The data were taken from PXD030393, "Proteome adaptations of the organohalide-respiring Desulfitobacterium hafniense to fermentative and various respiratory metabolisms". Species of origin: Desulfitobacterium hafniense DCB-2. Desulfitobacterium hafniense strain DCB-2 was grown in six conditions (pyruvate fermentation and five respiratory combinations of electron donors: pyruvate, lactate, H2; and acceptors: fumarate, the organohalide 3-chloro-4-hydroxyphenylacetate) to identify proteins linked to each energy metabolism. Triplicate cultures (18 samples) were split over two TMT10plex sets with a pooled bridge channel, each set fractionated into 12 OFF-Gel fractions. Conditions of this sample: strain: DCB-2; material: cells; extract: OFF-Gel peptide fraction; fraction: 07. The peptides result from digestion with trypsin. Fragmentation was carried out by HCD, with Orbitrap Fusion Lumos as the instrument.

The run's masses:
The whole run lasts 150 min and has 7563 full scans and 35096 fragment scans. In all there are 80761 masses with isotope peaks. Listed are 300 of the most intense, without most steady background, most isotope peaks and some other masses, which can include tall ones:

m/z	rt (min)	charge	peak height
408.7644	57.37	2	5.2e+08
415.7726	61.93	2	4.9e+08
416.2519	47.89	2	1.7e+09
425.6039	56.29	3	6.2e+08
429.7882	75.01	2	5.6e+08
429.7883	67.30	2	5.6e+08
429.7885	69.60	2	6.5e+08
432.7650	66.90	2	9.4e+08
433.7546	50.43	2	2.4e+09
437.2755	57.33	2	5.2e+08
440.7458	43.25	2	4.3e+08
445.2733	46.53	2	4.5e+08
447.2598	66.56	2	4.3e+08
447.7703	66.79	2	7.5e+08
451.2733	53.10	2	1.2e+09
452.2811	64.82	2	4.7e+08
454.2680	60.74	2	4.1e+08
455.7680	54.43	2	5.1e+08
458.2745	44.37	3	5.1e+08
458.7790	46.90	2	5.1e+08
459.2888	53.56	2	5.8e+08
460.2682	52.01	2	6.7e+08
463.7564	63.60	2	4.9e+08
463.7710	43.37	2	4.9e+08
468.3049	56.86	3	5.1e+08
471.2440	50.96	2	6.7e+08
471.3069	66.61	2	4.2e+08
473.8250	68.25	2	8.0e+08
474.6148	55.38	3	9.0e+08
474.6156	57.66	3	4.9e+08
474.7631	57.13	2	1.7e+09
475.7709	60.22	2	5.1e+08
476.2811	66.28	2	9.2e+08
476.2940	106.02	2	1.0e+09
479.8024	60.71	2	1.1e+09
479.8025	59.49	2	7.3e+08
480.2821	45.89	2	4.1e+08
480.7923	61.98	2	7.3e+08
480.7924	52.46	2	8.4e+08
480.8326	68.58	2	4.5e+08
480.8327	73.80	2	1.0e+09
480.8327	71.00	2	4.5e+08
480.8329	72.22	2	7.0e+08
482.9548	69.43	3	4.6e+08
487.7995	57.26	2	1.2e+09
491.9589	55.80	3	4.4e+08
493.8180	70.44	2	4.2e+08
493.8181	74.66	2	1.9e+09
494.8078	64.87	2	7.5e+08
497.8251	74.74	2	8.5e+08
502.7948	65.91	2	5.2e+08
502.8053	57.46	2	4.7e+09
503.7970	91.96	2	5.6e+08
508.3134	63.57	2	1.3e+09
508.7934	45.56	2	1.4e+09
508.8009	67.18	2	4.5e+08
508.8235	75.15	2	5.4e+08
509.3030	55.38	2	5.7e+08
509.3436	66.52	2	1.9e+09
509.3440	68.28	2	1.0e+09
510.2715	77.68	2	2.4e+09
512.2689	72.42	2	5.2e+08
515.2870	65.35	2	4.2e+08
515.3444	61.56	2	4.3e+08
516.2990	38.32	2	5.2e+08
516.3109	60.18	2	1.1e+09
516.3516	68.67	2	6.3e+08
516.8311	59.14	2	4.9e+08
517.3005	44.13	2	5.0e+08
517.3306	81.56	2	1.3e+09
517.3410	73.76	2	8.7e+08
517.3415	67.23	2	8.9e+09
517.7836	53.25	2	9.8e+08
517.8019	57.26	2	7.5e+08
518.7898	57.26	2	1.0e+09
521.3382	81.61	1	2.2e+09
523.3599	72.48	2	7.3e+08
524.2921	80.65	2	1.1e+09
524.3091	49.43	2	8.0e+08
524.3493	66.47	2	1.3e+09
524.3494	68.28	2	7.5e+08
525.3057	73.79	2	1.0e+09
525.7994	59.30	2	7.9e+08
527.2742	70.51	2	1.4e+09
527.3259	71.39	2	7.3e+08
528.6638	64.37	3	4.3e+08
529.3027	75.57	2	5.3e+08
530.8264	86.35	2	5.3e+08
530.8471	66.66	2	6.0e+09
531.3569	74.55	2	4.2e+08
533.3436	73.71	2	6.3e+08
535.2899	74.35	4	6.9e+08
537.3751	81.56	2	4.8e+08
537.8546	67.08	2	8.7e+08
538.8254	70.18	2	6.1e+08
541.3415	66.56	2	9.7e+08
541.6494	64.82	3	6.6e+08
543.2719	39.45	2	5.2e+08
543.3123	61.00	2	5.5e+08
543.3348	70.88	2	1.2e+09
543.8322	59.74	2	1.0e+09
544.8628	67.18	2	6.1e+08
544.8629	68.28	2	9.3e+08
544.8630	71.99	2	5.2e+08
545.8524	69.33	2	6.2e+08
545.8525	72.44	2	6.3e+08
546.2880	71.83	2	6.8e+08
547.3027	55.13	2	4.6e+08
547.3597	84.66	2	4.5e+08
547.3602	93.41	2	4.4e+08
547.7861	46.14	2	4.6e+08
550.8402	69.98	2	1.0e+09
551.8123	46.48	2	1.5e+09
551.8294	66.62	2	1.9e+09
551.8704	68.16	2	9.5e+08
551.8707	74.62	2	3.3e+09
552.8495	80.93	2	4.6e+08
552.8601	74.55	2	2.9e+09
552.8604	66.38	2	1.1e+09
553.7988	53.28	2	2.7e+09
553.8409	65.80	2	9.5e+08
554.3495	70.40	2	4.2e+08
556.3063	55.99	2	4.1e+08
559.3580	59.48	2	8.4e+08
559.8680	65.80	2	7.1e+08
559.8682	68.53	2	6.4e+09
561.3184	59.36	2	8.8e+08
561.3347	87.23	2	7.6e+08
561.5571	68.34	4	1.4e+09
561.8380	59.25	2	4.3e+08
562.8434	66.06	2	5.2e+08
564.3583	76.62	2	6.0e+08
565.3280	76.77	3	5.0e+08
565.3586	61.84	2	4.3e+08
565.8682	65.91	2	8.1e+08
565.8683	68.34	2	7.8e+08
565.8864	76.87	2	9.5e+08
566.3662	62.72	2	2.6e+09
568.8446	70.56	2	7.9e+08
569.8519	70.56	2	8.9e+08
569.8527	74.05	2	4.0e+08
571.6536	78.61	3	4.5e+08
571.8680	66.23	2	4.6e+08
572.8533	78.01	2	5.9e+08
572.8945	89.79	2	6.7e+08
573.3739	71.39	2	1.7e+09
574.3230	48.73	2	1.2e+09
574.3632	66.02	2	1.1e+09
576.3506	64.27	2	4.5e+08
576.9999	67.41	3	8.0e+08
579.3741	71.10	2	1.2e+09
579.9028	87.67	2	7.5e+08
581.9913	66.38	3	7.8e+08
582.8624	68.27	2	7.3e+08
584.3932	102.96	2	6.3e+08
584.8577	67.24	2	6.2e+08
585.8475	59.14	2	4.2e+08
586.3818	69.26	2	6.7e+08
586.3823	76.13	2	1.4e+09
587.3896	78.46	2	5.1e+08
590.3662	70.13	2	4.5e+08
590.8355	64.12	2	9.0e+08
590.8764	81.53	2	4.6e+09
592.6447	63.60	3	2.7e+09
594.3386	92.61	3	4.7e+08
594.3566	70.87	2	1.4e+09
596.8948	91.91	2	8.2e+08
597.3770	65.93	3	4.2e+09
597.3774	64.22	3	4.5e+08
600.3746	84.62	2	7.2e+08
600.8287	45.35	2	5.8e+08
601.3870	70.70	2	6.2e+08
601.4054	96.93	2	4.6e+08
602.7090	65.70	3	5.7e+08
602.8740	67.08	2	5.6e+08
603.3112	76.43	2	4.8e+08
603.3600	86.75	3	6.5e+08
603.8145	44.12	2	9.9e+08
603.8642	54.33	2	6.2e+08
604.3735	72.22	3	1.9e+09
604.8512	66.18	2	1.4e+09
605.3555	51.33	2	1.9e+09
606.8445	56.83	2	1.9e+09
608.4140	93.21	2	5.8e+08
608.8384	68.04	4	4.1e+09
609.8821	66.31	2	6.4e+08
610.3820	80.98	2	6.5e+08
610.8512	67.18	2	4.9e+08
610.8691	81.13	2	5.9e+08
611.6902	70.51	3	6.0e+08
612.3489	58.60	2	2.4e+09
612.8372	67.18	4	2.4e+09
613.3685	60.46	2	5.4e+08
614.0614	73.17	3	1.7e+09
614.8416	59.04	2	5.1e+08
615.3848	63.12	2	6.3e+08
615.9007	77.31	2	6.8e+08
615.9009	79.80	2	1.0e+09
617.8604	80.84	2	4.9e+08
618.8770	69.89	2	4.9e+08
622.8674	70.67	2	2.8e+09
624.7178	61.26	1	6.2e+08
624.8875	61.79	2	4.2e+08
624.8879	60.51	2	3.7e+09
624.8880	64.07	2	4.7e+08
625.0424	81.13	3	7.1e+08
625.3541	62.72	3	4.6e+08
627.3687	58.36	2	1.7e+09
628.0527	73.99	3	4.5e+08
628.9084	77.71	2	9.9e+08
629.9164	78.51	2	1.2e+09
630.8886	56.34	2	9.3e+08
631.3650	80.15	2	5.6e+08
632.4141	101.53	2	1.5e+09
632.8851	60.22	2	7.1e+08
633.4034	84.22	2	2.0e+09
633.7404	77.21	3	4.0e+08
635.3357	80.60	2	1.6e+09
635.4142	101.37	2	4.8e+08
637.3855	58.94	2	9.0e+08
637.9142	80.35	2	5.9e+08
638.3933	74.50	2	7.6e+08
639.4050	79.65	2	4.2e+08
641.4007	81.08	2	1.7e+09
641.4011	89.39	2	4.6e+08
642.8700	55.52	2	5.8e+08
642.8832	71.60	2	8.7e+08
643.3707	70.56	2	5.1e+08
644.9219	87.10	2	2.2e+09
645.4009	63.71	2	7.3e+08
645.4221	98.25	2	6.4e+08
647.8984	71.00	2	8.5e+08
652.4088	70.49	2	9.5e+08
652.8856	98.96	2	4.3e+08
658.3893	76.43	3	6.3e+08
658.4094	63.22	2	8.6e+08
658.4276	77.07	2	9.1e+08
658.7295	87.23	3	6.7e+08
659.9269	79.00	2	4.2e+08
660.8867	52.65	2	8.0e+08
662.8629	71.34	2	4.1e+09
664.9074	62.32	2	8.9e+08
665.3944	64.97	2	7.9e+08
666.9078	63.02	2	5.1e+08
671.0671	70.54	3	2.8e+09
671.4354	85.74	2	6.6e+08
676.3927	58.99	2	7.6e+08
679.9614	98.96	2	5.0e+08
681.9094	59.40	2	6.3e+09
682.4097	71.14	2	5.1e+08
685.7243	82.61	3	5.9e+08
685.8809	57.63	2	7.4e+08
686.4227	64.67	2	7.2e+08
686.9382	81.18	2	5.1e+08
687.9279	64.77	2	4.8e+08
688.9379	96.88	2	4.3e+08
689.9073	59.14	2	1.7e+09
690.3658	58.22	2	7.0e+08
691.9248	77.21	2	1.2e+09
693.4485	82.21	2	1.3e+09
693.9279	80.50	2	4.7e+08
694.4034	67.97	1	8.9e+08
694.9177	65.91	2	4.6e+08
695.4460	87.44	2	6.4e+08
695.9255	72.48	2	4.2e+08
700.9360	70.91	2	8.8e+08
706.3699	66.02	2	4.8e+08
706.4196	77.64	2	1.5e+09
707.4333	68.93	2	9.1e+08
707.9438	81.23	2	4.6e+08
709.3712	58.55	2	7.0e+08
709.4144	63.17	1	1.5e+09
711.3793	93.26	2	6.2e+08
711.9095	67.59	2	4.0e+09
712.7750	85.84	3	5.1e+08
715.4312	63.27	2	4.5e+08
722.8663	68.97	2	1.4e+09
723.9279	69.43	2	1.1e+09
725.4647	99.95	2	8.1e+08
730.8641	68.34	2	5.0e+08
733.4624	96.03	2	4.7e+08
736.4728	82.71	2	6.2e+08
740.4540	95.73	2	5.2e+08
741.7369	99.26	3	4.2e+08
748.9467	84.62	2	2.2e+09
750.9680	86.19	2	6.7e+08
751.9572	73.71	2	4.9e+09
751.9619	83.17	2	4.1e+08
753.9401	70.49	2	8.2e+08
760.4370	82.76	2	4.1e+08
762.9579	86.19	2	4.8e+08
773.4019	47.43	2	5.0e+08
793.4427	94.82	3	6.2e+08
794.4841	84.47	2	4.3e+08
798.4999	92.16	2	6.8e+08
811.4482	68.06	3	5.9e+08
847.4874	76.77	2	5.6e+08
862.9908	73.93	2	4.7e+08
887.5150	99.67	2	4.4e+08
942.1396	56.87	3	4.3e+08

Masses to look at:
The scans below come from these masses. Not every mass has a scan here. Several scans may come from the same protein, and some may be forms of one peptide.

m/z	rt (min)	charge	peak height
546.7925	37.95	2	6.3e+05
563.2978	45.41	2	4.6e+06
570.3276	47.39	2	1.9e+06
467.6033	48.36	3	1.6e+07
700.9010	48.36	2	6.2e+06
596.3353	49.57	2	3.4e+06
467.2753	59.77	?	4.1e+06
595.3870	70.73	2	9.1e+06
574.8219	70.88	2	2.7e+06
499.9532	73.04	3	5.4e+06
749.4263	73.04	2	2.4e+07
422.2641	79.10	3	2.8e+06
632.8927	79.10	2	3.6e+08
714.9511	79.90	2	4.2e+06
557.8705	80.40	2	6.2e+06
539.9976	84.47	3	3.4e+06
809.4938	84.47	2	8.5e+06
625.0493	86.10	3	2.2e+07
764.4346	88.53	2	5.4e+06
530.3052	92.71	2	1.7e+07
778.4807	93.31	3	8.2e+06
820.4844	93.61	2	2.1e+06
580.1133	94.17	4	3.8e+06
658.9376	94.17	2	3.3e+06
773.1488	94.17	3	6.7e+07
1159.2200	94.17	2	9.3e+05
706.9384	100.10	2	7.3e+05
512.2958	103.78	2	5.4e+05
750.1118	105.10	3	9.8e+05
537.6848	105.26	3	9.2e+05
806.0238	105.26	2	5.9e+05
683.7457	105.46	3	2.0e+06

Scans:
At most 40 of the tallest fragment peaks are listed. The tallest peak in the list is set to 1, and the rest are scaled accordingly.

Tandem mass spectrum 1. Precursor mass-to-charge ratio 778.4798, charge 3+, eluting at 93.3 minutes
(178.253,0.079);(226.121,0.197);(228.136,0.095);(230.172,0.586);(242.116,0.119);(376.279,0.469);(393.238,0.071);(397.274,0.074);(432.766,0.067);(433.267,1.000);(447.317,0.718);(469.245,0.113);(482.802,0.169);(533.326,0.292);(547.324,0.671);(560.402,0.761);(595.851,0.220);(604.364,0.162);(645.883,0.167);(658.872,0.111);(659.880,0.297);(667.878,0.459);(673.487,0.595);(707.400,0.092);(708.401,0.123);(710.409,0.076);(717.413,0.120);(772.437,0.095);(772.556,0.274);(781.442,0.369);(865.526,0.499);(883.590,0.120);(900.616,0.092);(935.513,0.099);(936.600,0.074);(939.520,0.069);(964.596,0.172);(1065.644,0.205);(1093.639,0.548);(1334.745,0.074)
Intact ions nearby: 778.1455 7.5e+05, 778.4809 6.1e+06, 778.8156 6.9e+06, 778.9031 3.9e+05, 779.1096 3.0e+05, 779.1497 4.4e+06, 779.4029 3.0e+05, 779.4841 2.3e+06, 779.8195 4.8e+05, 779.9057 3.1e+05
Best match: (+229.16)-YK(+229.16)DVEP(+15.99)QVQVILAK(+229.16)
Reliability: low, 50%
Other contenders: something unlisted, low, 50%
Marked peaks:
internal QV: 228.136
whole tag: 230.172
internal P(+15.99)Q: 242.116
y1: 376.279
b1: 393.238
b3^2: 433.267
y2: 447.317
internal P(+15.99)QVQ: 469.245
b4^2: 482.802
b5^2: 547.324
y3: 560.402
b7-H2O^2: 658.872
b7^2: 667.878
y4: 673.487
b8-H2O^2: 708.401
b8^2: 717.413
b9-H2O^2: 772.437
y5: 772.556
b9^2: 781.442
b3: 865.526
y6-NH3: 883.590
y6: 900.616
a4: 936.600
b4: 964.596
a5: 1065.644
b5: 1093.639
b7: 1334.745

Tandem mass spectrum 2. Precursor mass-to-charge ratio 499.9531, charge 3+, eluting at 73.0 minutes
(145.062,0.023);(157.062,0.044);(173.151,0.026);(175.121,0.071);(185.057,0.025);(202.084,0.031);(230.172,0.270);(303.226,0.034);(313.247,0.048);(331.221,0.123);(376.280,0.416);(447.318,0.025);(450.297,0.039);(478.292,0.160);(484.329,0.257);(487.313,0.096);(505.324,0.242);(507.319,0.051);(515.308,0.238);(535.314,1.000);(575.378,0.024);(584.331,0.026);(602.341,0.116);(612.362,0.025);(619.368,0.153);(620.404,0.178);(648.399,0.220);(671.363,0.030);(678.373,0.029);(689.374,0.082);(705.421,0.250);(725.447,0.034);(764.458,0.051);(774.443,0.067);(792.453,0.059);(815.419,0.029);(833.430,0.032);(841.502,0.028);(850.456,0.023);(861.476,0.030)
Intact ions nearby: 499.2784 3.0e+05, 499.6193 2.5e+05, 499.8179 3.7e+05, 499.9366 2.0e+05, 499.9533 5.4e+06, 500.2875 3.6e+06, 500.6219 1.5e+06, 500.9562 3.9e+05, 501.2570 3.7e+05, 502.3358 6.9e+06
Best match: (+229.16)-TFGIGSSNEK(+229.16)
Reliability: very high, 99%
Marked peaks:
internal GS: 145.062
internal SN: 202.084
whole tag: 230.172
a1: 303.226
b1: 331.221
y1: 376.280
a2: 450.297
b2: 478.292
y2-H2O: 487.313
y2: 505.324
a3: 507.319
b3: 535.314
y3-NH3: 602.341
y3: 619.368
a4: 620.404
b4: 648.399
y4-NH3: 689.374
b5: 705.421
a6: 764.458
b6-H2O: 774.443
b6: 792.453
y6-NH3: 833.430
y6: 850.456
b7-H2O: 861.476

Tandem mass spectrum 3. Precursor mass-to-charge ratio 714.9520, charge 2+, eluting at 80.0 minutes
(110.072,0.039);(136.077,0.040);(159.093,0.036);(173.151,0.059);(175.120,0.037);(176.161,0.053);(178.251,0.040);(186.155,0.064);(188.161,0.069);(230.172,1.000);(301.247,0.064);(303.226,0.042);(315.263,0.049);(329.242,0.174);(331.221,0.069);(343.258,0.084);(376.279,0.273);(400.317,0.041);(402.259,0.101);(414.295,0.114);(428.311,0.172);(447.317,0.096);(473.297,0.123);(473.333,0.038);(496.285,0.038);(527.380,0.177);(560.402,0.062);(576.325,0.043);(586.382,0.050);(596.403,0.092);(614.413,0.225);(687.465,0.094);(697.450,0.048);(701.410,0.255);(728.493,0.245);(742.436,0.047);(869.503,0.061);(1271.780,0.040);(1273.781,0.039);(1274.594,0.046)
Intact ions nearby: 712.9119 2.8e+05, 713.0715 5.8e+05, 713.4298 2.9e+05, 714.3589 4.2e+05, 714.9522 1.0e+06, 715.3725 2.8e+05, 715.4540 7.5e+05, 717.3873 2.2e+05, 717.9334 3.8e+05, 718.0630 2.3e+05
Best match: (+229.16)-TAALDPAIAK(+229.16)
Reliability: very high, 99%
Marked peaks:
whole tag: 230.172
a1: 303.226
b1: 331.221
y1: 376.279
b2: 402.259
y2: 447.317
b3: 473.297
y3: 560.402
b4: 586.382
y4-NH3: 614.413
b5: 701.410
y5: 728.493
b7: 869.503

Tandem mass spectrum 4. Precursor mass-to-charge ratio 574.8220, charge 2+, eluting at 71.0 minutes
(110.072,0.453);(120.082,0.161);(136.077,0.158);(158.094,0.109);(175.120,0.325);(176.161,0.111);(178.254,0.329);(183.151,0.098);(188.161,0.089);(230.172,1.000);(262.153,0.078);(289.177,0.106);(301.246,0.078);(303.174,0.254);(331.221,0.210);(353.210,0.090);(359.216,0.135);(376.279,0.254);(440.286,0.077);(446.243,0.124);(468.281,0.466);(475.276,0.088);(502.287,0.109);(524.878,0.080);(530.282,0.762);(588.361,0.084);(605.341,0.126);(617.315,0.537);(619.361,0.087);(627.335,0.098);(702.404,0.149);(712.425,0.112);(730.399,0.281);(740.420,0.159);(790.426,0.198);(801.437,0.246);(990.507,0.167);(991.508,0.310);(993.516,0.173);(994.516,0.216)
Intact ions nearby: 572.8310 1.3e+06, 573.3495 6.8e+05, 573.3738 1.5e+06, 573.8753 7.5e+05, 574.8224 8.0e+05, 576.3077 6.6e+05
Best match: (+229.16)-EGNPLFSR
Reliability: very high, 99%
Marked peaks:
imm F: 120.082
y1-NH3: 158.094
y1: 175.120
whole tag: 230.172
y2: 262.153
a1: 331.221
b1: 359.216
a3: 502.287
b3: 530.282
y5: 619.361
b4: 627.335
a5: 712.425
b5: 740.420
y7: 790.426

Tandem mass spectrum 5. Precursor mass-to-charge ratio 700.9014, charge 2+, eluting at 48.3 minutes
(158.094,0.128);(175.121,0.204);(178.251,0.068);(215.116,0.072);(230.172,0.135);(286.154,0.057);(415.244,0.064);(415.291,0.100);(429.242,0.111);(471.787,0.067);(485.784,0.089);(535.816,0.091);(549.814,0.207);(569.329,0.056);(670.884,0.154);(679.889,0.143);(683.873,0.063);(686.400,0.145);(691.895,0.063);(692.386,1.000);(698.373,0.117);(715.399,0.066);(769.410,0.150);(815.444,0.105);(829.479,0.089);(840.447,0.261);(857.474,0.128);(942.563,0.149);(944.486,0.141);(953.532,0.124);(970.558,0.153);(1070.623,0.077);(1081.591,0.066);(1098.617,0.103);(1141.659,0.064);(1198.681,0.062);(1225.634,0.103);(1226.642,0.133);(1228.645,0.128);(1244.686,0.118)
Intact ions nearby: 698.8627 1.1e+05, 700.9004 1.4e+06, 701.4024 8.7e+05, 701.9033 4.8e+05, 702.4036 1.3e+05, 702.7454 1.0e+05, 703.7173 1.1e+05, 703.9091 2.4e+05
Best match: (+229.16)-AREEAALQAGR
Reliability: very high, 99%
Marked peaks:
y1-NH3: 158.094
y1: 175.121
y2-NH3: 215.116
whole tag: 230.172
y3-NH3: 286.154
b6^2: 429.242
b7^2: 485.784
b8^2: 549.814
b3-NH3: 569.329
y7: 686.400
prec-H2O^2: 691.895
prec-NH3^2: 692.386
b4-NH3: 698.373
b4: 715.399
b5-NH3: 769.410
y8: 815.444
a6: 829.479
b6-NH3: 840.447
b6: 857.474
a7: 942.563
y9: 944.486
b7-NH3: 953.532
b7: 970.558
a8: 1070.623
b8-NH3: 1081.591
b8: 1098.617

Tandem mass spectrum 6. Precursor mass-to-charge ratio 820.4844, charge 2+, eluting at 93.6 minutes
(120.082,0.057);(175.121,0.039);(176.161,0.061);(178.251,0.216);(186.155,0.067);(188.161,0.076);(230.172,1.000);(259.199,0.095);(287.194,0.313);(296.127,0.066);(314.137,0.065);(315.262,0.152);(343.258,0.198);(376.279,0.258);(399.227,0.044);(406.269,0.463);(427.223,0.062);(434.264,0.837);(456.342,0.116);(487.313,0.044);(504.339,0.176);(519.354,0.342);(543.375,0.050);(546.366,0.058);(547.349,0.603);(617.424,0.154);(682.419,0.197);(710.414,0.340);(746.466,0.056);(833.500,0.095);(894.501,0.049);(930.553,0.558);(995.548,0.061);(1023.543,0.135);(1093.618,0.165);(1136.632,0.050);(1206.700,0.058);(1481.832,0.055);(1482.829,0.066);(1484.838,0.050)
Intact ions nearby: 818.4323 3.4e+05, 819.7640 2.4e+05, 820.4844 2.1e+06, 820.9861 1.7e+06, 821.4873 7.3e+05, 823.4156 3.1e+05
Best match: (+229.16)-GFIYPSELQK(+229.16)
Reliability: very high, 99%
Marked peaks:
imm F: 120.082
whole tag: 230.172
a1: 259.199
b1: 287.194
internal PSE-H2O: 296.127
internal PSE: 314.137
y1: 376.279
a2: 406.269
internal PSEL: 427.223
b2: 434.264
y2-NH3: 487.313
y2: 504.339
a3: 519.354
b3: 547.349
y3: 617.424
a4: 682.419
b4: 710.414
y4: 746.466
y5: 833.500
b6: 894.501
y6: 930.553
a7: 995.548
b7: 1023.543
y7: 1093.618
b8: 1136.632
y8: 1206.700

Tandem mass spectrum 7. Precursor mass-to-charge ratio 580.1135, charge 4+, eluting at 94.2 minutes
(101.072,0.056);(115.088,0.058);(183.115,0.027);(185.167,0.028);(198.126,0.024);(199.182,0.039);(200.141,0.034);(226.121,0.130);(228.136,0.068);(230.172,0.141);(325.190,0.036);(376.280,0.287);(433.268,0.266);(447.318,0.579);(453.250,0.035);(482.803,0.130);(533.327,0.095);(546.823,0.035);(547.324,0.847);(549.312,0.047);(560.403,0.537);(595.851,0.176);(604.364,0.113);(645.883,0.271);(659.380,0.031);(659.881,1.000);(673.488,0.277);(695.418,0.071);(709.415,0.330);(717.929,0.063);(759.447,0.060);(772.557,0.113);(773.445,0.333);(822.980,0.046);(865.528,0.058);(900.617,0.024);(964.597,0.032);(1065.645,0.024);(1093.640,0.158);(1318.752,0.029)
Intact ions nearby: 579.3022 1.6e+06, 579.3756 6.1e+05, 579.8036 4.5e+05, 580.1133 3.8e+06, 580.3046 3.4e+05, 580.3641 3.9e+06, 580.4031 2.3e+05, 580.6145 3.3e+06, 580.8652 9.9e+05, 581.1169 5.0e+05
Best match: (+229.16)-YK(+229.16)DVEPQVQVILAK(+229.16)
Reliability: very high, 99%
Marked peaks:
imm Q: 101.072
internal PQ-CO: 198.126
internal QV-CO: 200.141
internal PQ: 226.121
internal QV: 228.136
whole tag: 230.172
internal PQV: 325.190
y1: 376.280
b3^2: 433.268
y2: 447.318
internal PQVQ: 453.250
b4^2: 482.803
b5^2: 547.324
y3: 560.403
b6^2: 595.851
b7^2: 659.881
y4: 673.488
b8^2: 709.415
y5: 772.557
b9^2: 773.445
b10^2: 822.980
b3: 865.528
y6: 900.617
b4: 964.597
a5: 1065.645
b5: 1093.640
b7: 1318.752

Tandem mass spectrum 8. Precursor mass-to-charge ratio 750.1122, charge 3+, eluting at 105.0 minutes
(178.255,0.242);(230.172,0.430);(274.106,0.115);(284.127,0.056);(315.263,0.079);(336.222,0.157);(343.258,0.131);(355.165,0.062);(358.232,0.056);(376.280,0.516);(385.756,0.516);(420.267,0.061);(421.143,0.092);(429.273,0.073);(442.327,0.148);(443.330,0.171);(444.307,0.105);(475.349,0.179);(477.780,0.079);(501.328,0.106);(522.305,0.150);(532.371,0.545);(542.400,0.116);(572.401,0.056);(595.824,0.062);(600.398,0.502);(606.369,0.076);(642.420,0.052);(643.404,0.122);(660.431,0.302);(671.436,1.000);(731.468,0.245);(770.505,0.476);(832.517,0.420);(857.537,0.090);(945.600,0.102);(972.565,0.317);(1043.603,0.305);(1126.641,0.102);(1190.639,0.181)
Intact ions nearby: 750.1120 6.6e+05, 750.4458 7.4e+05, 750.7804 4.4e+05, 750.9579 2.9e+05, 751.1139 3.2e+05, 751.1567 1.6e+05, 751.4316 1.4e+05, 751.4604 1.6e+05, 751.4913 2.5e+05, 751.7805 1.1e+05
Best match: (+229.16)-TIGVAVSDAM(+15.99)LLTAQGVK(+229.16)
Reliability: very high, 98%
Marked peaks:
whole tag: 230.172
internal SDA: 274.106
y1: 376.280
internal SDAM(+15.99): 421.143
b2: 444.307
y2: 475.349
b3: 501.328
y3: 532.371
a4: 572.401
b4: 600.398
y4-H2O: 642.420
y4-NH3: 643.404
y4: 660.431
b5: 671.436
y5: 731.468
b6: 770.505
y6: 832.517
b7: 857.537
y7: 945.600
b8: 972.565
b9: 1043.603
b10-CH4SO: 1126.641
b10: 1190.639

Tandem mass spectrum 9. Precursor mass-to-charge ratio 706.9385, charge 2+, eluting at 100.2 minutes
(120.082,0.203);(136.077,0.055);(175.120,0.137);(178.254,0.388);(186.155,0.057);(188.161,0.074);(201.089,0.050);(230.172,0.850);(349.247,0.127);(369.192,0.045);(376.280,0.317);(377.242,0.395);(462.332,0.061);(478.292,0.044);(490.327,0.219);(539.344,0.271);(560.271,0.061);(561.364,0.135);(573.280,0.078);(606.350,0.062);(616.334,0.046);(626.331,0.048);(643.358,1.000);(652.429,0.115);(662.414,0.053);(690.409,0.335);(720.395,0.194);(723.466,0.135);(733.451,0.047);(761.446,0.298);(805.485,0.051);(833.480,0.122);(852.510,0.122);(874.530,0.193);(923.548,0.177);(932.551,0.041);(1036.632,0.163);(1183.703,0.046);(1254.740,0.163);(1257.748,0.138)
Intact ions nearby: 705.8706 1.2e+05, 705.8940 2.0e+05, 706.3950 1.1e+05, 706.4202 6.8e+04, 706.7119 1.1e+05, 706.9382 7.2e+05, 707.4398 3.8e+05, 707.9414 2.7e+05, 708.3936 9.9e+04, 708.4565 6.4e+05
Best match: (+229.16)-FLAEAIYK(+229.16)
Reliability: very high, 99%
Marked peaks:
imm F: 120.082
imm Y: 136.077
internal AE: 201.089
whole tag: 230.172
a1: 349.247
y1: 376.280
b1: 377.242
a2: 462.332
b2: 490.327
y2: 539.344
b3: 561.364
y3: 652.429
a4: 662.414
b4: 690.409
y4: 723.466
a5: 733.451
b5: 761.446
y5: 852.510
b6: 874.530
y6: 923.548
y7: 1036.632

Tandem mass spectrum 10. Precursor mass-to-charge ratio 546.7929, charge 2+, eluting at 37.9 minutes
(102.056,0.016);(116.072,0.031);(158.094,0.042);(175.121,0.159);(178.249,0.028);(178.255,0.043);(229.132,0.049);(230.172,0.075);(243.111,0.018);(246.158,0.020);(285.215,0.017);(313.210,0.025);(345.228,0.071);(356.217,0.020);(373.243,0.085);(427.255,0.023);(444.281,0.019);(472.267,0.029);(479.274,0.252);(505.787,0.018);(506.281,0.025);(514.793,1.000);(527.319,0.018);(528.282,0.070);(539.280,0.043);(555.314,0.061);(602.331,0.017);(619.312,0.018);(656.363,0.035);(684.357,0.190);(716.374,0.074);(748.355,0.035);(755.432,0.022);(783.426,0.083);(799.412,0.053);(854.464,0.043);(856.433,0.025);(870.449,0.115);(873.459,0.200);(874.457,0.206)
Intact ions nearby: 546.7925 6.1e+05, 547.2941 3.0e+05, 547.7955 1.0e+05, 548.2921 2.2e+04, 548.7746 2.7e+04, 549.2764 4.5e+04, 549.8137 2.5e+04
Best match: (+229.16)-M(+15.99)NQEVAR
Reliability: high, 90%
Marked peaks:
imm E: 102.056
y1-NH3: 158.094
y1: 175.121
y2-NH3: 229.132
whole tag: 230.172
y2: 246.158
y3: 345.228
b2-CH4SO: 427.255
prec-CH4SO^2: 514.793
b3-CH4SO: 555.314
y5: 602.331
b3: 619.312
b4-CH4SO: 684.357
y6: 716.374
b4: 748.355
b5-CH4SO: 783.426
b6-CH4SO: 854.464

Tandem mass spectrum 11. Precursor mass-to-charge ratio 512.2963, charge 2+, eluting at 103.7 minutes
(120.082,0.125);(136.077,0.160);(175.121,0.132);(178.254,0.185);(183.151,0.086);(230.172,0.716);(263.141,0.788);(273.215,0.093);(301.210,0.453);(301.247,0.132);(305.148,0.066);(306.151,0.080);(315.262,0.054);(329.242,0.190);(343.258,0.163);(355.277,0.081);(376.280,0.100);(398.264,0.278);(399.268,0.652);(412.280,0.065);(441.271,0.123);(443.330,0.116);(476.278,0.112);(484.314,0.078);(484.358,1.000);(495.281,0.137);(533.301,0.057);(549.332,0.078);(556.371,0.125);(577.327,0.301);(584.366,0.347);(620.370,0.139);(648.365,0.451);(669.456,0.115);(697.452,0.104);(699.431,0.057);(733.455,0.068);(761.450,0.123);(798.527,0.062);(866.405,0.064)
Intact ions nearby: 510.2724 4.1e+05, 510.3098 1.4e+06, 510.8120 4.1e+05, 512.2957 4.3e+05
Best match: (+229.16)-VM(+15.99)TAIPF
Reliability: very high, 98%
Marked peaks:
imm F: 120.082
whole tag: 230.172
y2: 263.141
a1: 301.247
b1: 329.242
b2-CH4SO: 412.280
b2: 476.278
a3: 549.332
b3: 577.327
b4-CH4SO: 584.366
a4: 620.370
b4: 648.365
b5-CH4SO: 697.452
a5: 733.455
b5: 761.450

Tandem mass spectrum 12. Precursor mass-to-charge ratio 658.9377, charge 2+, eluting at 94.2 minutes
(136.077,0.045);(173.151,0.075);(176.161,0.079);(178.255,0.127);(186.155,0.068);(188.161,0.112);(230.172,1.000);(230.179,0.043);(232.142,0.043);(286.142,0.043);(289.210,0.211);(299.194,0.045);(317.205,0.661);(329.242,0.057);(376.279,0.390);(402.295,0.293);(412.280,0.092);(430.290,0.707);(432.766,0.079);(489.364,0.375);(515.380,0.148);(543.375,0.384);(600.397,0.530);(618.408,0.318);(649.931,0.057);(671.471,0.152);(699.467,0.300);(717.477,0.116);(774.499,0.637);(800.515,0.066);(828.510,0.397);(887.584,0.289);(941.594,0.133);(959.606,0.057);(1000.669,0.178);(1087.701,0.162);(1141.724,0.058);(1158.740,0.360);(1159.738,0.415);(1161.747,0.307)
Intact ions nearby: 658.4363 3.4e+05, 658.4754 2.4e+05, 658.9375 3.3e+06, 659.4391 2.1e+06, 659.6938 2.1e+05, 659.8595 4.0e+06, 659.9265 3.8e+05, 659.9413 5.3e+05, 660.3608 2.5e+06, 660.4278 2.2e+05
Best match: (+229.16)-SLIGVELK(+229.16)
Reliability: very high, 99%
Marked peaks:
whole tag: 230.172
internal GVE: 286.142
a1: 289.210
b1: 317.205
y1: 376.279
a2: 402.295
b2-H2O: 412.280
b2: 430.290
y2: 489.364
a3: 515.380
b3: 543.375
b4: 600.397
y3: 618.408
prec-H2O^2: 649.931
a5: 671.471
b5: 699.467
y4: 717.477
y5: 774.499
a6: 800.515
b6: 828.510
y6: 887.584
b7: 941.594
y7: 1000.669

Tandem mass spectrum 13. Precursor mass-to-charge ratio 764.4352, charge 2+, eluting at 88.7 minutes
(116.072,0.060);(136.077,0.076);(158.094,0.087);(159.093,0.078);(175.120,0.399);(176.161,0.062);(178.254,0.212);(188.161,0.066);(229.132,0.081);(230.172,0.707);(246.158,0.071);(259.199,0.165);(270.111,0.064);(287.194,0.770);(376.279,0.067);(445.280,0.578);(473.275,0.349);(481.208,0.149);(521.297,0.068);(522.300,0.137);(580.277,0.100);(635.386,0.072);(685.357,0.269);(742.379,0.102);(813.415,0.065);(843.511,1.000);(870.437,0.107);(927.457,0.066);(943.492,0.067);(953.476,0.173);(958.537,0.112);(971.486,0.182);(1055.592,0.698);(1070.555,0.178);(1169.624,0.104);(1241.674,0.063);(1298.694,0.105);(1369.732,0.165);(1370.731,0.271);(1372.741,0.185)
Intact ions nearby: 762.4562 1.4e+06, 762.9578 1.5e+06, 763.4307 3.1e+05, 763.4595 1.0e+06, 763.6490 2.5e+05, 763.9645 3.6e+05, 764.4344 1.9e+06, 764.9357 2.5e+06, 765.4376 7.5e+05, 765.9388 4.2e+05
Best match: (+229.16)-GWPDGAGTVVLAR
Reliability: very high, 99%
Marked peaks:
y1-NH3: 158.094
imm W: 159.093
y1: 175.120
y2-NH3: 229.132
whole tag: 230.172
y2: 246.158
a1: 259.199
internal PDG: 270.111
b1: 287.194
a2: 445.280
b2: 473.275
b4: 685.357
b5: 742.379
b6: 813.415
y9: 843.511
b7: 870.437
a8: 943.492
b8-H2O: 953.476
y10: 958.537
b8: 971.486
y11: 1055.592
b9: 1070.555
b10: 1169.624
y12: 1241.674

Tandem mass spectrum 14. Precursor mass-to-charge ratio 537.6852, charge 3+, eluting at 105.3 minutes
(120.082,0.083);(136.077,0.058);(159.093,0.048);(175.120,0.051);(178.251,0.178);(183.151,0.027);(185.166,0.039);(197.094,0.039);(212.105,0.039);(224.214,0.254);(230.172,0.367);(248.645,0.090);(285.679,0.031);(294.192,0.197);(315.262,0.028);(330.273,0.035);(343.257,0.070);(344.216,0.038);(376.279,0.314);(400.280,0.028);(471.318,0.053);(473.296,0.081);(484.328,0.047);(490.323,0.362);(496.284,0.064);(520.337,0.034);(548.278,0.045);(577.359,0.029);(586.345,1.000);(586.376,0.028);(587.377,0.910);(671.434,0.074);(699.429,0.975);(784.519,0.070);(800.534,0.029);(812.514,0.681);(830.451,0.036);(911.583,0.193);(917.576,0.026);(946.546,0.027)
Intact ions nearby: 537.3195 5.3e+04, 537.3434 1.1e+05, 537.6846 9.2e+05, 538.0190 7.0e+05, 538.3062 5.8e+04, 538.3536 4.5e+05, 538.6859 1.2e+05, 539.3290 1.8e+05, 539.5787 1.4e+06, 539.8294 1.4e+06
Best match: (+229.16)-LGADIIVLPNK(+229.16)
Reliability: very high, 99%
Marked peaks:
internal PN: 212.105
whole tag: 230.172
y3-NH3^2: 285.679
y3^2: 294.192
a1: 315.262
b1: 343.257
y1: 376.279
b2: 400.280
b3: 471.318
y2-NH3: 473.296
y2: 490.323
b4: 586.345
y3: 587.377
a5: 671.434
b5: 699.429
a6: 784.519
b6: 812.514
b7: 911.583

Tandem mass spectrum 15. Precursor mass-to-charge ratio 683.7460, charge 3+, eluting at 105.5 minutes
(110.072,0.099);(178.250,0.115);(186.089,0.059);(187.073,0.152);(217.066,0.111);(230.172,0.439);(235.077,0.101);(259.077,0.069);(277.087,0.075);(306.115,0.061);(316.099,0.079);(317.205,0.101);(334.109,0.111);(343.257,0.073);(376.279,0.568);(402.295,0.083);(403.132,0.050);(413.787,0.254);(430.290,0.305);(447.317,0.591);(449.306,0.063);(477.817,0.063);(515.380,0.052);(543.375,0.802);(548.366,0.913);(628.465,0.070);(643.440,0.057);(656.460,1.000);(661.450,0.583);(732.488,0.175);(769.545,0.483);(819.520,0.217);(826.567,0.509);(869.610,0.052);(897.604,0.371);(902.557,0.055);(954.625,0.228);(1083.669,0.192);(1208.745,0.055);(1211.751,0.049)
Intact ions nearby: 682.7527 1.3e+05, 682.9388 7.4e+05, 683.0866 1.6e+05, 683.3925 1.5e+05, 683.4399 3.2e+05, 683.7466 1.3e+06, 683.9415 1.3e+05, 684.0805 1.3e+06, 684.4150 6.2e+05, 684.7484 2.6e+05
Best match: (+229.16)-SILILGAGEM(+15.99)SALTAK(+229.16)
Reliability: very high, 99%
Marked peaks:
internal GAG: 186.089
internal GE: 187.073
internal M(+15.99)S-H2O: 217.066
whole tag: 230.172
internal M(+15.99)S: 235.077
internal EM(+15.99)-H2O: 259.077
internal EM(+15.99): 277.087
internal M(+15.99)SA: 306.115
internal GEM(+15.99)-H2O: 316.099
b1: 317.205
internal GEM(+15.99): 334.109
y1: 376.279
a2: 402.295
b2: 430.290
y2: 447.317
a3: 515.380
b3: 543.375
y3: 548.366
a4: 628.465
y4-H2O: 643.440
b4: 656.460
y4: 661.450
y5: 732.488
b5: 769.545
y6: 819.520
b6: 826.567
a7: 869.610
b7: 897.604
y7-CH4SO: 902.557
b8: 954.625
b9: 1083.669

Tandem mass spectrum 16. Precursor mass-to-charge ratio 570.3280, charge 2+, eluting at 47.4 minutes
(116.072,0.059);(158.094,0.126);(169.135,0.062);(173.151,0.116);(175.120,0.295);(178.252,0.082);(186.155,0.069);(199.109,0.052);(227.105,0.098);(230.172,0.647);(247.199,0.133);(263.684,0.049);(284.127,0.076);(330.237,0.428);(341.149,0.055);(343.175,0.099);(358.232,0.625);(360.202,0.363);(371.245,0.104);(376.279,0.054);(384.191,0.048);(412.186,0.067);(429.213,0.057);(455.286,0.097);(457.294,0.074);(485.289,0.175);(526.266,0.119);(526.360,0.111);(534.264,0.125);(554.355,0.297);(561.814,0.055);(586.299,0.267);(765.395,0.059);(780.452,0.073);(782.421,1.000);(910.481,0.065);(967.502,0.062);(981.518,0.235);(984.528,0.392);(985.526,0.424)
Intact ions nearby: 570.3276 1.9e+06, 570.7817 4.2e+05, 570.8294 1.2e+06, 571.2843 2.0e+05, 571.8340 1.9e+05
Best match: (+229.16)-QPVPEGGAR
Reliability: very high, 99%
Marked peaks:
y1-NH3: 158.094
y1: 175.120
internal PE-CO: 199.109
internal PE: 227.105
whole tag: 230.172
internal PEG: 284.127
a1: 330.237
internal PEGG: 341.149
y4-NH3: 343.175
b1: 358.232
y4: 360.202
internal PEGGA: 412.186
b2: 455.286
a3: 526.360
b3: 554.355
prec-NH3^2: 561.814
y6: 586.299
y8-NH3: 765.395
b5: 780.452
y8: 782.421

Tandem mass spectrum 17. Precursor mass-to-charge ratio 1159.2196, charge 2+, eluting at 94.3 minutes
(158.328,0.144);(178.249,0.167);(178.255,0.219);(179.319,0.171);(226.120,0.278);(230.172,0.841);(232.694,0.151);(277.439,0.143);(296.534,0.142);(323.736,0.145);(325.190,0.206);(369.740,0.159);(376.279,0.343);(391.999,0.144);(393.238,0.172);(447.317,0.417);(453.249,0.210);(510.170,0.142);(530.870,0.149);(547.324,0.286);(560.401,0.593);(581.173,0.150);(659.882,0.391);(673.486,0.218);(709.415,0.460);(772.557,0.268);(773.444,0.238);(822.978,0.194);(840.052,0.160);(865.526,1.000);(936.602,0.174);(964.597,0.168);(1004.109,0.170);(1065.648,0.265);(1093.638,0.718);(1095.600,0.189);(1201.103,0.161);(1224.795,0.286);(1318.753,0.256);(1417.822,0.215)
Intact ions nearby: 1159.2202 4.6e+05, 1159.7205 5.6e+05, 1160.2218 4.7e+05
The same neutral mass as scan 7, in a different charge state and at about the same time. Recurring here: that scan's b8^2, b9^2, b10^2, y1, y2, y3, y4 and y5.
Best match: (+229.16)-YK(+229.16)DVEPQVQVILAK(+229.16)
Reliability: very high, 99%
Marked peaks:
internal PQ: 226.120
whole tag: 230.172
internal PQV: 325.190
y1: 376.279
b1: 393.238
y2: 447.317
internal PQVQ: 453.249
y3: 560.401
b7^2: 659.882
y4: 673.486
b8^2: 709.415
y5: 772.557
b9^2: 773.444
b10^2: 822.978
b3: 865.526
a4: 936.602
b4: 964.597
a5: 1065.648
b5: 1093.638
y9: 1224.795
b7: 1318.753
b8: 1417.822

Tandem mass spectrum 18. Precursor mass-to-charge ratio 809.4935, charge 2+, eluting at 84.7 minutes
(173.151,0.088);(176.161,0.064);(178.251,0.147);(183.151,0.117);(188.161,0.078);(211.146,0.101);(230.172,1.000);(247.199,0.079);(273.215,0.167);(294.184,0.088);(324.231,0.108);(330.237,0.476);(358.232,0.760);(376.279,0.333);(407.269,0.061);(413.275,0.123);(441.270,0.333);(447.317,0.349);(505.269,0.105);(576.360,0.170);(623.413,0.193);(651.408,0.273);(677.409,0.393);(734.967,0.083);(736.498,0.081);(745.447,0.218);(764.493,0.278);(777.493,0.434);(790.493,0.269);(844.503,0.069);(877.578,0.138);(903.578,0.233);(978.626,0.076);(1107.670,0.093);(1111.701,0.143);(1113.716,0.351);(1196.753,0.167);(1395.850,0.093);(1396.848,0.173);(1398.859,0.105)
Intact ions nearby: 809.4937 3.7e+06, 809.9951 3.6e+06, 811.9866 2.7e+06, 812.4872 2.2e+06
Best match: (+229.16)-QM(+15.99)PILLTEAK(+229.16)
Reliability: very high, 99%
Marked peaks:
whole tag: 230.172
internal PIL: 324.231
a1: 330.237
b1: 358.232
y1: 376.279
b2-CH4SO: 441.270
y2: 447.317
b2: 505.269
y3: 576.360
b4-CH4SO: 651.408
y4: 677.409
b5-CH4SO: 764.493
prec-CH4SO^2: 777.493
y5: 790.493
b6-CH4SO: 877.578
y6: 903.578
b7-CH4SO: 978.626
b8-CH4SO: 1107.670
y8: 1113.716
y9-CH4SO: 1196.753

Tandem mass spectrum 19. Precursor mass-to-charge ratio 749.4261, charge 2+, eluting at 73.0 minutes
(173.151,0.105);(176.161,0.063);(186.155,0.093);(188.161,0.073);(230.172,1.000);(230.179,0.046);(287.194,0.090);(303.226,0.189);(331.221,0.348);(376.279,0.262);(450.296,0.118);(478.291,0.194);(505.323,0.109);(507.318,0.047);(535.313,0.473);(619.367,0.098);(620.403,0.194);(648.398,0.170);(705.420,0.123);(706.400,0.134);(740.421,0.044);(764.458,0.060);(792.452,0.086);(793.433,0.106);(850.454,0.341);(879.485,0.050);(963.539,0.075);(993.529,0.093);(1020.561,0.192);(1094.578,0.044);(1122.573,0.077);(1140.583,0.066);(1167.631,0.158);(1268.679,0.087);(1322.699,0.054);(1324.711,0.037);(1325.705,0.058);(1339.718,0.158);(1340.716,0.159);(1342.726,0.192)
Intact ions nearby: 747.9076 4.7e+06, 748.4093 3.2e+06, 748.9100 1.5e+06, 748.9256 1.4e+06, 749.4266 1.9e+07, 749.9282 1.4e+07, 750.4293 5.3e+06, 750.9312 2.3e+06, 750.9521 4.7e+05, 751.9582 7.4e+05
The same neutral mass as scan 2, at another charge and at about the same time. Recurring here: that scan's b3, b4, b5, b6, y1, y2, y3 and y6.
Best match: (+229.16)-TFGIGSSNEK(+229.16)
Reliability: very high, 99%
Marked peaks:
whole tag: 230.172
a1: 303.226
b1: 331.221
y1: 376.279
a2: 450.296
b2: 478.291
y2: 505.323
a3: 507.318
b3: 535.313
y3: 619.367
a4: 620.403
b4: 648.398
b5: 705.420
y4: 706.400
prec-H2O^2: 740.421
a6: 764.458
b6: 792.452
y5: 793.433
y6: 850.454
b7: 879.485
y7: 963.539
b8: 993.529
y8: 1020.561
a9: 1094.578
b9: 1122.573
y9: 1167.631

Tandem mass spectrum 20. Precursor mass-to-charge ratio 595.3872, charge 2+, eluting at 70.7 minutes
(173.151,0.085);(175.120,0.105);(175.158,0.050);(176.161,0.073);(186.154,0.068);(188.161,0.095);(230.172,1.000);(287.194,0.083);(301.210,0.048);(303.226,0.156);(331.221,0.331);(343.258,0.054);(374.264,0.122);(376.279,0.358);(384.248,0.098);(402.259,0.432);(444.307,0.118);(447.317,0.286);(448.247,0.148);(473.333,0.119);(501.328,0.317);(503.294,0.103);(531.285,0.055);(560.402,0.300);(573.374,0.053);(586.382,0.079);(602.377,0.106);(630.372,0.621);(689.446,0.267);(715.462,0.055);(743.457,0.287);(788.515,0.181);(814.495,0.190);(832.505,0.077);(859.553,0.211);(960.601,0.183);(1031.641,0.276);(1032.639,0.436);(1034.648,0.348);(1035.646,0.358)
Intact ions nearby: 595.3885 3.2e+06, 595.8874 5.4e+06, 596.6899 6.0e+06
Best match: (+229.16)-TAVELAK(+229.16)
Reliability: very high, 99%
Marked peaks:
whole tag: 230.172
a1: 303.226
b1: 331.221
a2: 374.264
y1: 376.279
b2-H2O: 384.248
b2: 402.259
y2: 447.317
a3: 473.333
b3: 501.328
y3: 560.402
prec-H2O^2: 586.382
a4: 602.377
b4: 630.372
y4: 689.446
a5: 715.462
b5: 743.457
y5: 788.515
b6: 814.495
y6: 859.553

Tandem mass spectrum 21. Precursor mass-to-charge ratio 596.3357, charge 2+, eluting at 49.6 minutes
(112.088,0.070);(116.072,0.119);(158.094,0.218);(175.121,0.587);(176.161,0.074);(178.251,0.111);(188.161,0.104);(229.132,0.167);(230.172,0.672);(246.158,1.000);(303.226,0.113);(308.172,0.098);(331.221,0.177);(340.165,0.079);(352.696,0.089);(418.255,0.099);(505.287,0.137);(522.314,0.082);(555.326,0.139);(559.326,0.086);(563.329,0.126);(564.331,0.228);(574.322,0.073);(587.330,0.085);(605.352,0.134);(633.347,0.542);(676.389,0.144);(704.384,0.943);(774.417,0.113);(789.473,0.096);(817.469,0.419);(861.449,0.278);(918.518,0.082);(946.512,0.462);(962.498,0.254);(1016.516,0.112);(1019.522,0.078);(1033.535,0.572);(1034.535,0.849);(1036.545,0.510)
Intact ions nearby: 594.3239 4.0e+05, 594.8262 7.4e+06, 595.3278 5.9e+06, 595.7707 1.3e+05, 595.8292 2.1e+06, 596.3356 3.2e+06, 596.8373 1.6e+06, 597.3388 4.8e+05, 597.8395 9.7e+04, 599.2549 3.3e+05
Best match: (+229.16)-TSSQALEAR
Reliability: very high, 99%
Marked peaks:
imm R-NH3: 112.088
y1-NH3: 158.094
y1: 175.121
y2-NH3: 229.132
whole tag: 230.172
y2: 246.158
a1: 303.226
b1: 331.221
b2: 418.255
b3: 505.287
y5: 559.326
prec-H2O^2: 587.330
a4: 605.352
b4: 633.347
a5: 676.389
b5: 704.384
y7: 774.417
a6: 789.473
b6: 817.469
y8: 861.449
a7: 918.518
b7: 946.512

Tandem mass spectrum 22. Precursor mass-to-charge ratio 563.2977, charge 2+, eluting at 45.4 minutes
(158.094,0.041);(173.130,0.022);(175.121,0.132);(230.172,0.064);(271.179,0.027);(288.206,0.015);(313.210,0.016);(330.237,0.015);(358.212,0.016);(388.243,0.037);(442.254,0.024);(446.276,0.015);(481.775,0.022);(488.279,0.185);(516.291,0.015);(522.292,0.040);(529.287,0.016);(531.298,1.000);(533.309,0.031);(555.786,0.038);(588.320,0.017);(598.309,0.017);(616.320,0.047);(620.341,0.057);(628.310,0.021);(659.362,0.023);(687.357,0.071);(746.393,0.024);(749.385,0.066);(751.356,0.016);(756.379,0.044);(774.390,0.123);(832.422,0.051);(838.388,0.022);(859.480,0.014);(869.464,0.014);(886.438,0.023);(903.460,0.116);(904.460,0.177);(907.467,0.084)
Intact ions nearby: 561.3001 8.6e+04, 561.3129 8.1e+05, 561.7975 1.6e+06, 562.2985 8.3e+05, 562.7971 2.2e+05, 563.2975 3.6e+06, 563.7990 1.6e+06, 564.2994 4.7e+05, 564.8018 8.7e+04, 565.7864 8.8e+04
Best match: (+229.16)-M(+15.99)ESSASLR
Reliability: very high, 99%
Marked peaks:
y1-NH3: 158.094
y1: 175.121
whole tag: 230.172
y2-NH3: 271.179
y2: 288.206
y3-NH3: 358.212
b2-CH4SO: 442.254
y4: 446.276
b3-CH4SO: 529.287
prec-CH4SO^2: 531.298
y5: 533.309
b4-CH4SO: 616.320
y6: 620.341
b5-CH4SO: 687.357
y7: 749.385
b5: 751.356
b6-CH4SO: 774.390
b6: 838.388

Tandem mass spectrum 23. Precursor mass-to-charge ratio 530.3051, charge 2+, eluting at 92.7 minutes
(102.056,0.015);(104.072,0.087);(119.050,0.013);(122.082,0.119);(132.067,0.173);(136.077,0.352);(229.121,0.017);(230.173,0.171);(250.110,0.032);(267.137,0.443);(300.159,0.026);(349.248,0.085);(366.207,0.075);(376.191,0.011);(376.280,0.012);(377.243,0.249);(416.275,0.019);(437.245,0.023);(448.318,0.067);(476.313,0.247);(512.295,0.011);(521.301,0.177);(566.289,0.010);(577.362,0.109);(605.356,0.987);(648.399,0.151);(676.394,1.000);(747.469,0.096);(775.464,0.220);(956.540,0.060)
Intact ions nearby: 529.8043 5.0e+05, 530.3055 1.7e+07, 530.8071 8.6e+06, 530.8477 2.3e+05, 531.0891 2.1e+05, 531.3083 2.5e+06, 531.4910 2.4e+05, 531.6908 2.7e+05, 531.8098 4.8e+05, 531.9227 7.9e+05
Best match: no reliable match

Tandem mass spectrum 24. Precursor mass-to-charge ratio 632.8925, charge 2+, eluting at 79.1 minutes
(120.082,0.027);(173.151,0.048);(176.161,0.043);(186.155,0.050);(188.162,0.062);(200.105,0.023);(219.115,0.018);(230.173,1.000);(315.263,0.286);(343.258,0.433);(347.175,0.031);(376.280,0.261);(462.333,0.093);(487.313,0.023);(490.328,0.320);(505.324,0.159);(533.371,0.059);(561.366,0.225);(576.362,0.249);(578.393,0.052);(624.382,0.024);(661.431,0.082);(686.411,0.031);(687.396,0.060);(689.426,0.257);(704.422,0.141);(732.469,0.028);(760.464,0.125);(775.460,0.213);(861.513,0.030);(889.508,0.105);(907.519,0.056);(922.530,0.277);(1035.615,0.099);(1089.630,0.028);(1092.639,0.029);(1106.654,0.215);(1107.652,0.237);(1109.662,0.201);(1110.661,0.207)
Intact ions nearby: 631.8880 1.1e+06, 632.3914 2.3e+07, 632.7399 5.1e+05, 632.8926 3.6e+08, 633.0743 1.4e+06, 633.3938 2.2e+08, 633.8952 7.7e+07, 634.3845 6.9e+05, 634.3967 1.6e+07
Best match: (+229.16)-LFAQAEK(+229.16)
Reliability: very high, 99%
Marked peaks:
imm F: 120.082
internal AQ: 200.105
internal FA: 219.115
whole tag: 230.173
a1: 315.263
b1: 343.258
internal FAQ: 347.175
y1: 376.280
a2: 462.333
y2-H2O: 487.313
b2: 490.328
y2: 505.324
a3: 533.371
b3: 561.366
y3: 576.362
prec-NH3^2: 624.382
a4: 661.431
y4-H2O: 686.411
y4-NH3: 687.396
b4: 689.426
y4: 704.422
a5: 732.469
b5: 760.464
y5: 775.460
a6: 861.513
b6: 889.508
y6: 922.530

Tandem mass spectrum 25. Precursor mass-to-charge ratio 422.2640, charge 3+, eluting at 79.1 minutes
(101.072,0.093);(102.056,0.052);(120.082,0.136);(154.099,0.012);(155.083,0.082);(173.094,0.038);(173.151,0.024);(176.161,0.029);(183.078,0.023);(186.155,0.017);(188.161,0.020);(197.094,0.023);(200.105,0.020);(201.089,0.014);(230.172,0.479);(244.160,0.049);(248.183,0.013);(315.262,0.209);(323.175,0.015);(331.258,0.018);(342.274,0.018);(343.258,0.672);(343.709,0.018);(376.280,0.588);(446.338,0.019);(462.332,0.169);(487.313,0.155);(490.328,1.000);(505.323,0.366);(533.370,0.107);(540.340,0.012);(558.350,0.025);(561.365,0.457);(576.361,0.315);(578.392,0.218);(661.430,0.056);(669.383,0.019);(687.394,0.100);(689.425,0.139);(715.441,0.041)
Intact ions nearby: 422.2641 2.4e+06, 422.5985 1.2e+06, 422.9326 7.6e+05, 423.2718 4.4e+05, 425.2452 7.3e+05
The same neutral mass as scan 24, in a different charge state and at about the same time. Shared peaks include that scan's b1, b2, b3, b4, y1, y2 and y3.
Best match: (+229.16)-LFAQAEK(+229.16)
Reliability: very high, 99%
Marked peaks:
imm Q: 101.072
imm E: 102.056
imm F: 120.082
internal AE-CO: 173.094
internal AE-H2O: 183.078
internal AQ: 200.105
internal AE: 201.089
whole tag: 230.172
y2-H2O^2: 244.160
a1: 315.262
b1: 343.258
y4-H2O^2: 343.709
y1: 376.280
a2: 462.332
y2-H2O: 487.313
b2: 490.328
y2: 505.323
a3: 533.370
y3-H2O: 558.350
b3: 561.365
y3: 576.361
a4: 661.430
y4-NH3: 687.394
b4: 689.425

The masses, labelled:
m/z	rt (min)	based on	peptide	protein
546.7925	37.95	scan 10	(+229.16)-M(+15.99)NQEVAR	ABC3 transporter permease C-terminal domain-containing protein (B8FQ31)
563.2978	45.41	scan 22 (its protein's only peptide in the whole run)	(+229.16)-M(+15.99)ESSASLR	NADH dehydrogenase (Ubiquinone) 30 kDa subunit (B8FUL9) (rests on one peptide)
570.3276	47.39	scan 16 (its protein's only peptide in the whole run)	(+229.16)-QPVPEGGAR	Methyltransferase type 11 (B8FR39) (rests on one peptide)
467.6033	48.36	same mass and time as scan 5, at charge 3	(+229.16)-AREEAALQAGR	hemA
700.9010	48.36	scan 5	(+229.16)-AREEAALQAGR	hemA
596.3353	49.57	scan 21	(+229.16)-TSSQALEAR	Putative cell wall binding repeat 2-containing protein (B8FWK9)
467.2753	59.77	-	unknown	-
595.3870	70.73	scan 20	(+229.16)-TAVELAK(+229.16)	hemA
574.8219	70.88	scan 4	(+229.16)-EGNPLFSR	Putative cell wall binding repeat 2-containing protein (B8FWK9)
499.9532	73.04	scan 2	(+229.16)-TFGIGSSNEK(+229.16)	ABC transporter related (B8FWQ4)
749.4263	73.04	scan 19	(+229.16)-TFGIGSSNEK(+229.16)	ABC transporter related (B8FWQ4)
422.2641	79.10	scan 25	(+229.16)-LFAQAEK(+229.16)	Formiminotransferase-cyclodeaminase (B8FQ52)
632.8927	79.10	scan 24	(+229.16)-LFAQAEK(+229.16)	Formiminotransferase-cyclodeaminase (B8FQ52)
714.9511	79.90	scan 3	(+229.16)-TAALDPAIAK(+229.16)	ABC transporter related (B8FWQ4)
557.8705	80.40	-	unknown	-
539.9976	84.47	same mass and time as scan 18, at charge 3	(+229.16)-QM(+15.99)PILLTEAK(+229.16)	Putative cell wall binding repeat 2-containing protein (B8FWK9)
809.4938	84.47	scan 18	(+229.16)-QM(+15.99)PILLTEAK(+229.16)	Putative cell wall binding repeat 2-containing protein (B8FWK9)
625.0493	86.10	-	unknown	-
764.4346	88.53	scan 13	(+229.16)-GWPDGAGTVVLAR	Putative cell wall binding repeat 2-containing protein (B8FWK9)
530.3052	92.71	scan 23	unknown	-
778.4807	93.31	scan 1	(+229.16)-YK(+229.16)DVEP(+15.99)QVQVILAK(+229.16) (uncertain)	Formiminotransferase-cyclodeaminase (B8FQ52), if the peptide is right
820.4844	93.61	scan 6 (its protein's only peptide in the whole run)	(+229.16)-GFIYPSELQK(+229.16)	CRISPR-associated helicase Cas3 (B8FSG0) (rests on one peptide)
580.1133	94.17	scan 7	(+229.16)-YK(+229.16)DVEPQVQVILAK(+229.16)	Formiminotransferase-cyclodeaminase (B8FQ52)
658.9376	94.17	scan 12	(+229.16)-SLIGVELK(+229.16)	Uncharacterized protein (B8FRQ6)
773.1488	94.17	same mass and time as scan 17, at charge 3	(+229.16)-YK(+229.16)DVEPQVQVILAK(+229.16)	Formiminotransferase-cyclodeaminase (B8FQ52)
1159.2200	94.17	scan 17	(+229.16)-YK(+229.16)DVEPQVQVILAK(+229.16)	Formiminotransferase-cyclodeaminase (B8FQ52)
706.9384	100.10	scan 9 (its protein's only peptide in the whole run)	(+229.16)-FLAEAIYK(+229.16)	DNA polymerase beta domain protein region (B8FTB2) (rests on one peptide)
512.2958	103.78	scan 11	(+229.16)-VM(+15.99)TAIPF	Uncharacterized protein (B8FRQ6)
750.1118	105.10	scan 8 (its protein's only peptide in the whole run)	(+229.16)-TIGVAVSDAM(+15.99)LLTAQGVK(+229.16)	Dhaf_3562 (rests on one peptide)
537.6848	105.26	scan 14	(+229.16)-LGADIIVLPNK(+229.16)	ABC3 transporter permease C-terminal domain-containing protein (B8FQ31)
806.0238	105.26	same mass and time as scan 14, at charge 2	(+229.16)-LGADIIVLPNK(+229.16)	ABC3 transporter permease C-terminal domain-containing protein (B8FQ31)
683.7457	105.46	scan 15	(+229.16)-SILILGAGEM(+15.99)SALTAK(+229.16)	hemA

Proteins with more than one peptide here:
- Scans 2, 3 and 19: 2 peptides of ABC transporter related (Dhaf_4551, B8FWQ4). These scans cover residues 10-19 and 176-185 of its 264 residues.
- Scans 4, 13, 18 and 21: 4 peptides of Putative cell wall binding repeat 2-containing protein (Dhaf_4506, B8FWK9). These scans cover residues 86-93, 312-324, 348-356 and 452-461 of its 619 residues.
- Scans 5, 15 and 20: 3 peptides of Glutamyl-tRNA reductase (hemA, B8G2M3). These scans cover residues 168-174, 184-199 and 313-323 of its 443 residues.
- Scans 7, 17, 24 and 25: 2 peptides of Formiminotransferase-cyclodeaminase (Dhaf_3495, B8FQ52). These scans cover residues 55-68 and 192-198 of its 211 residues. Scan 1 may belong here too.
- Scans 10 and 14: 2 peptides of ABC3 transporter permease C-terminal domain-containing protein (Dhaf_3474, B8FQ31). These scans cover residues 51-61 and 80-86 of its 399 residues.
- Scans 11 and 12: 2 peptides of Uncharacterized protein (Dhaf_3800, B8FRQ6). These scans cover residues 5-11 and 169-176 of its 228 residues.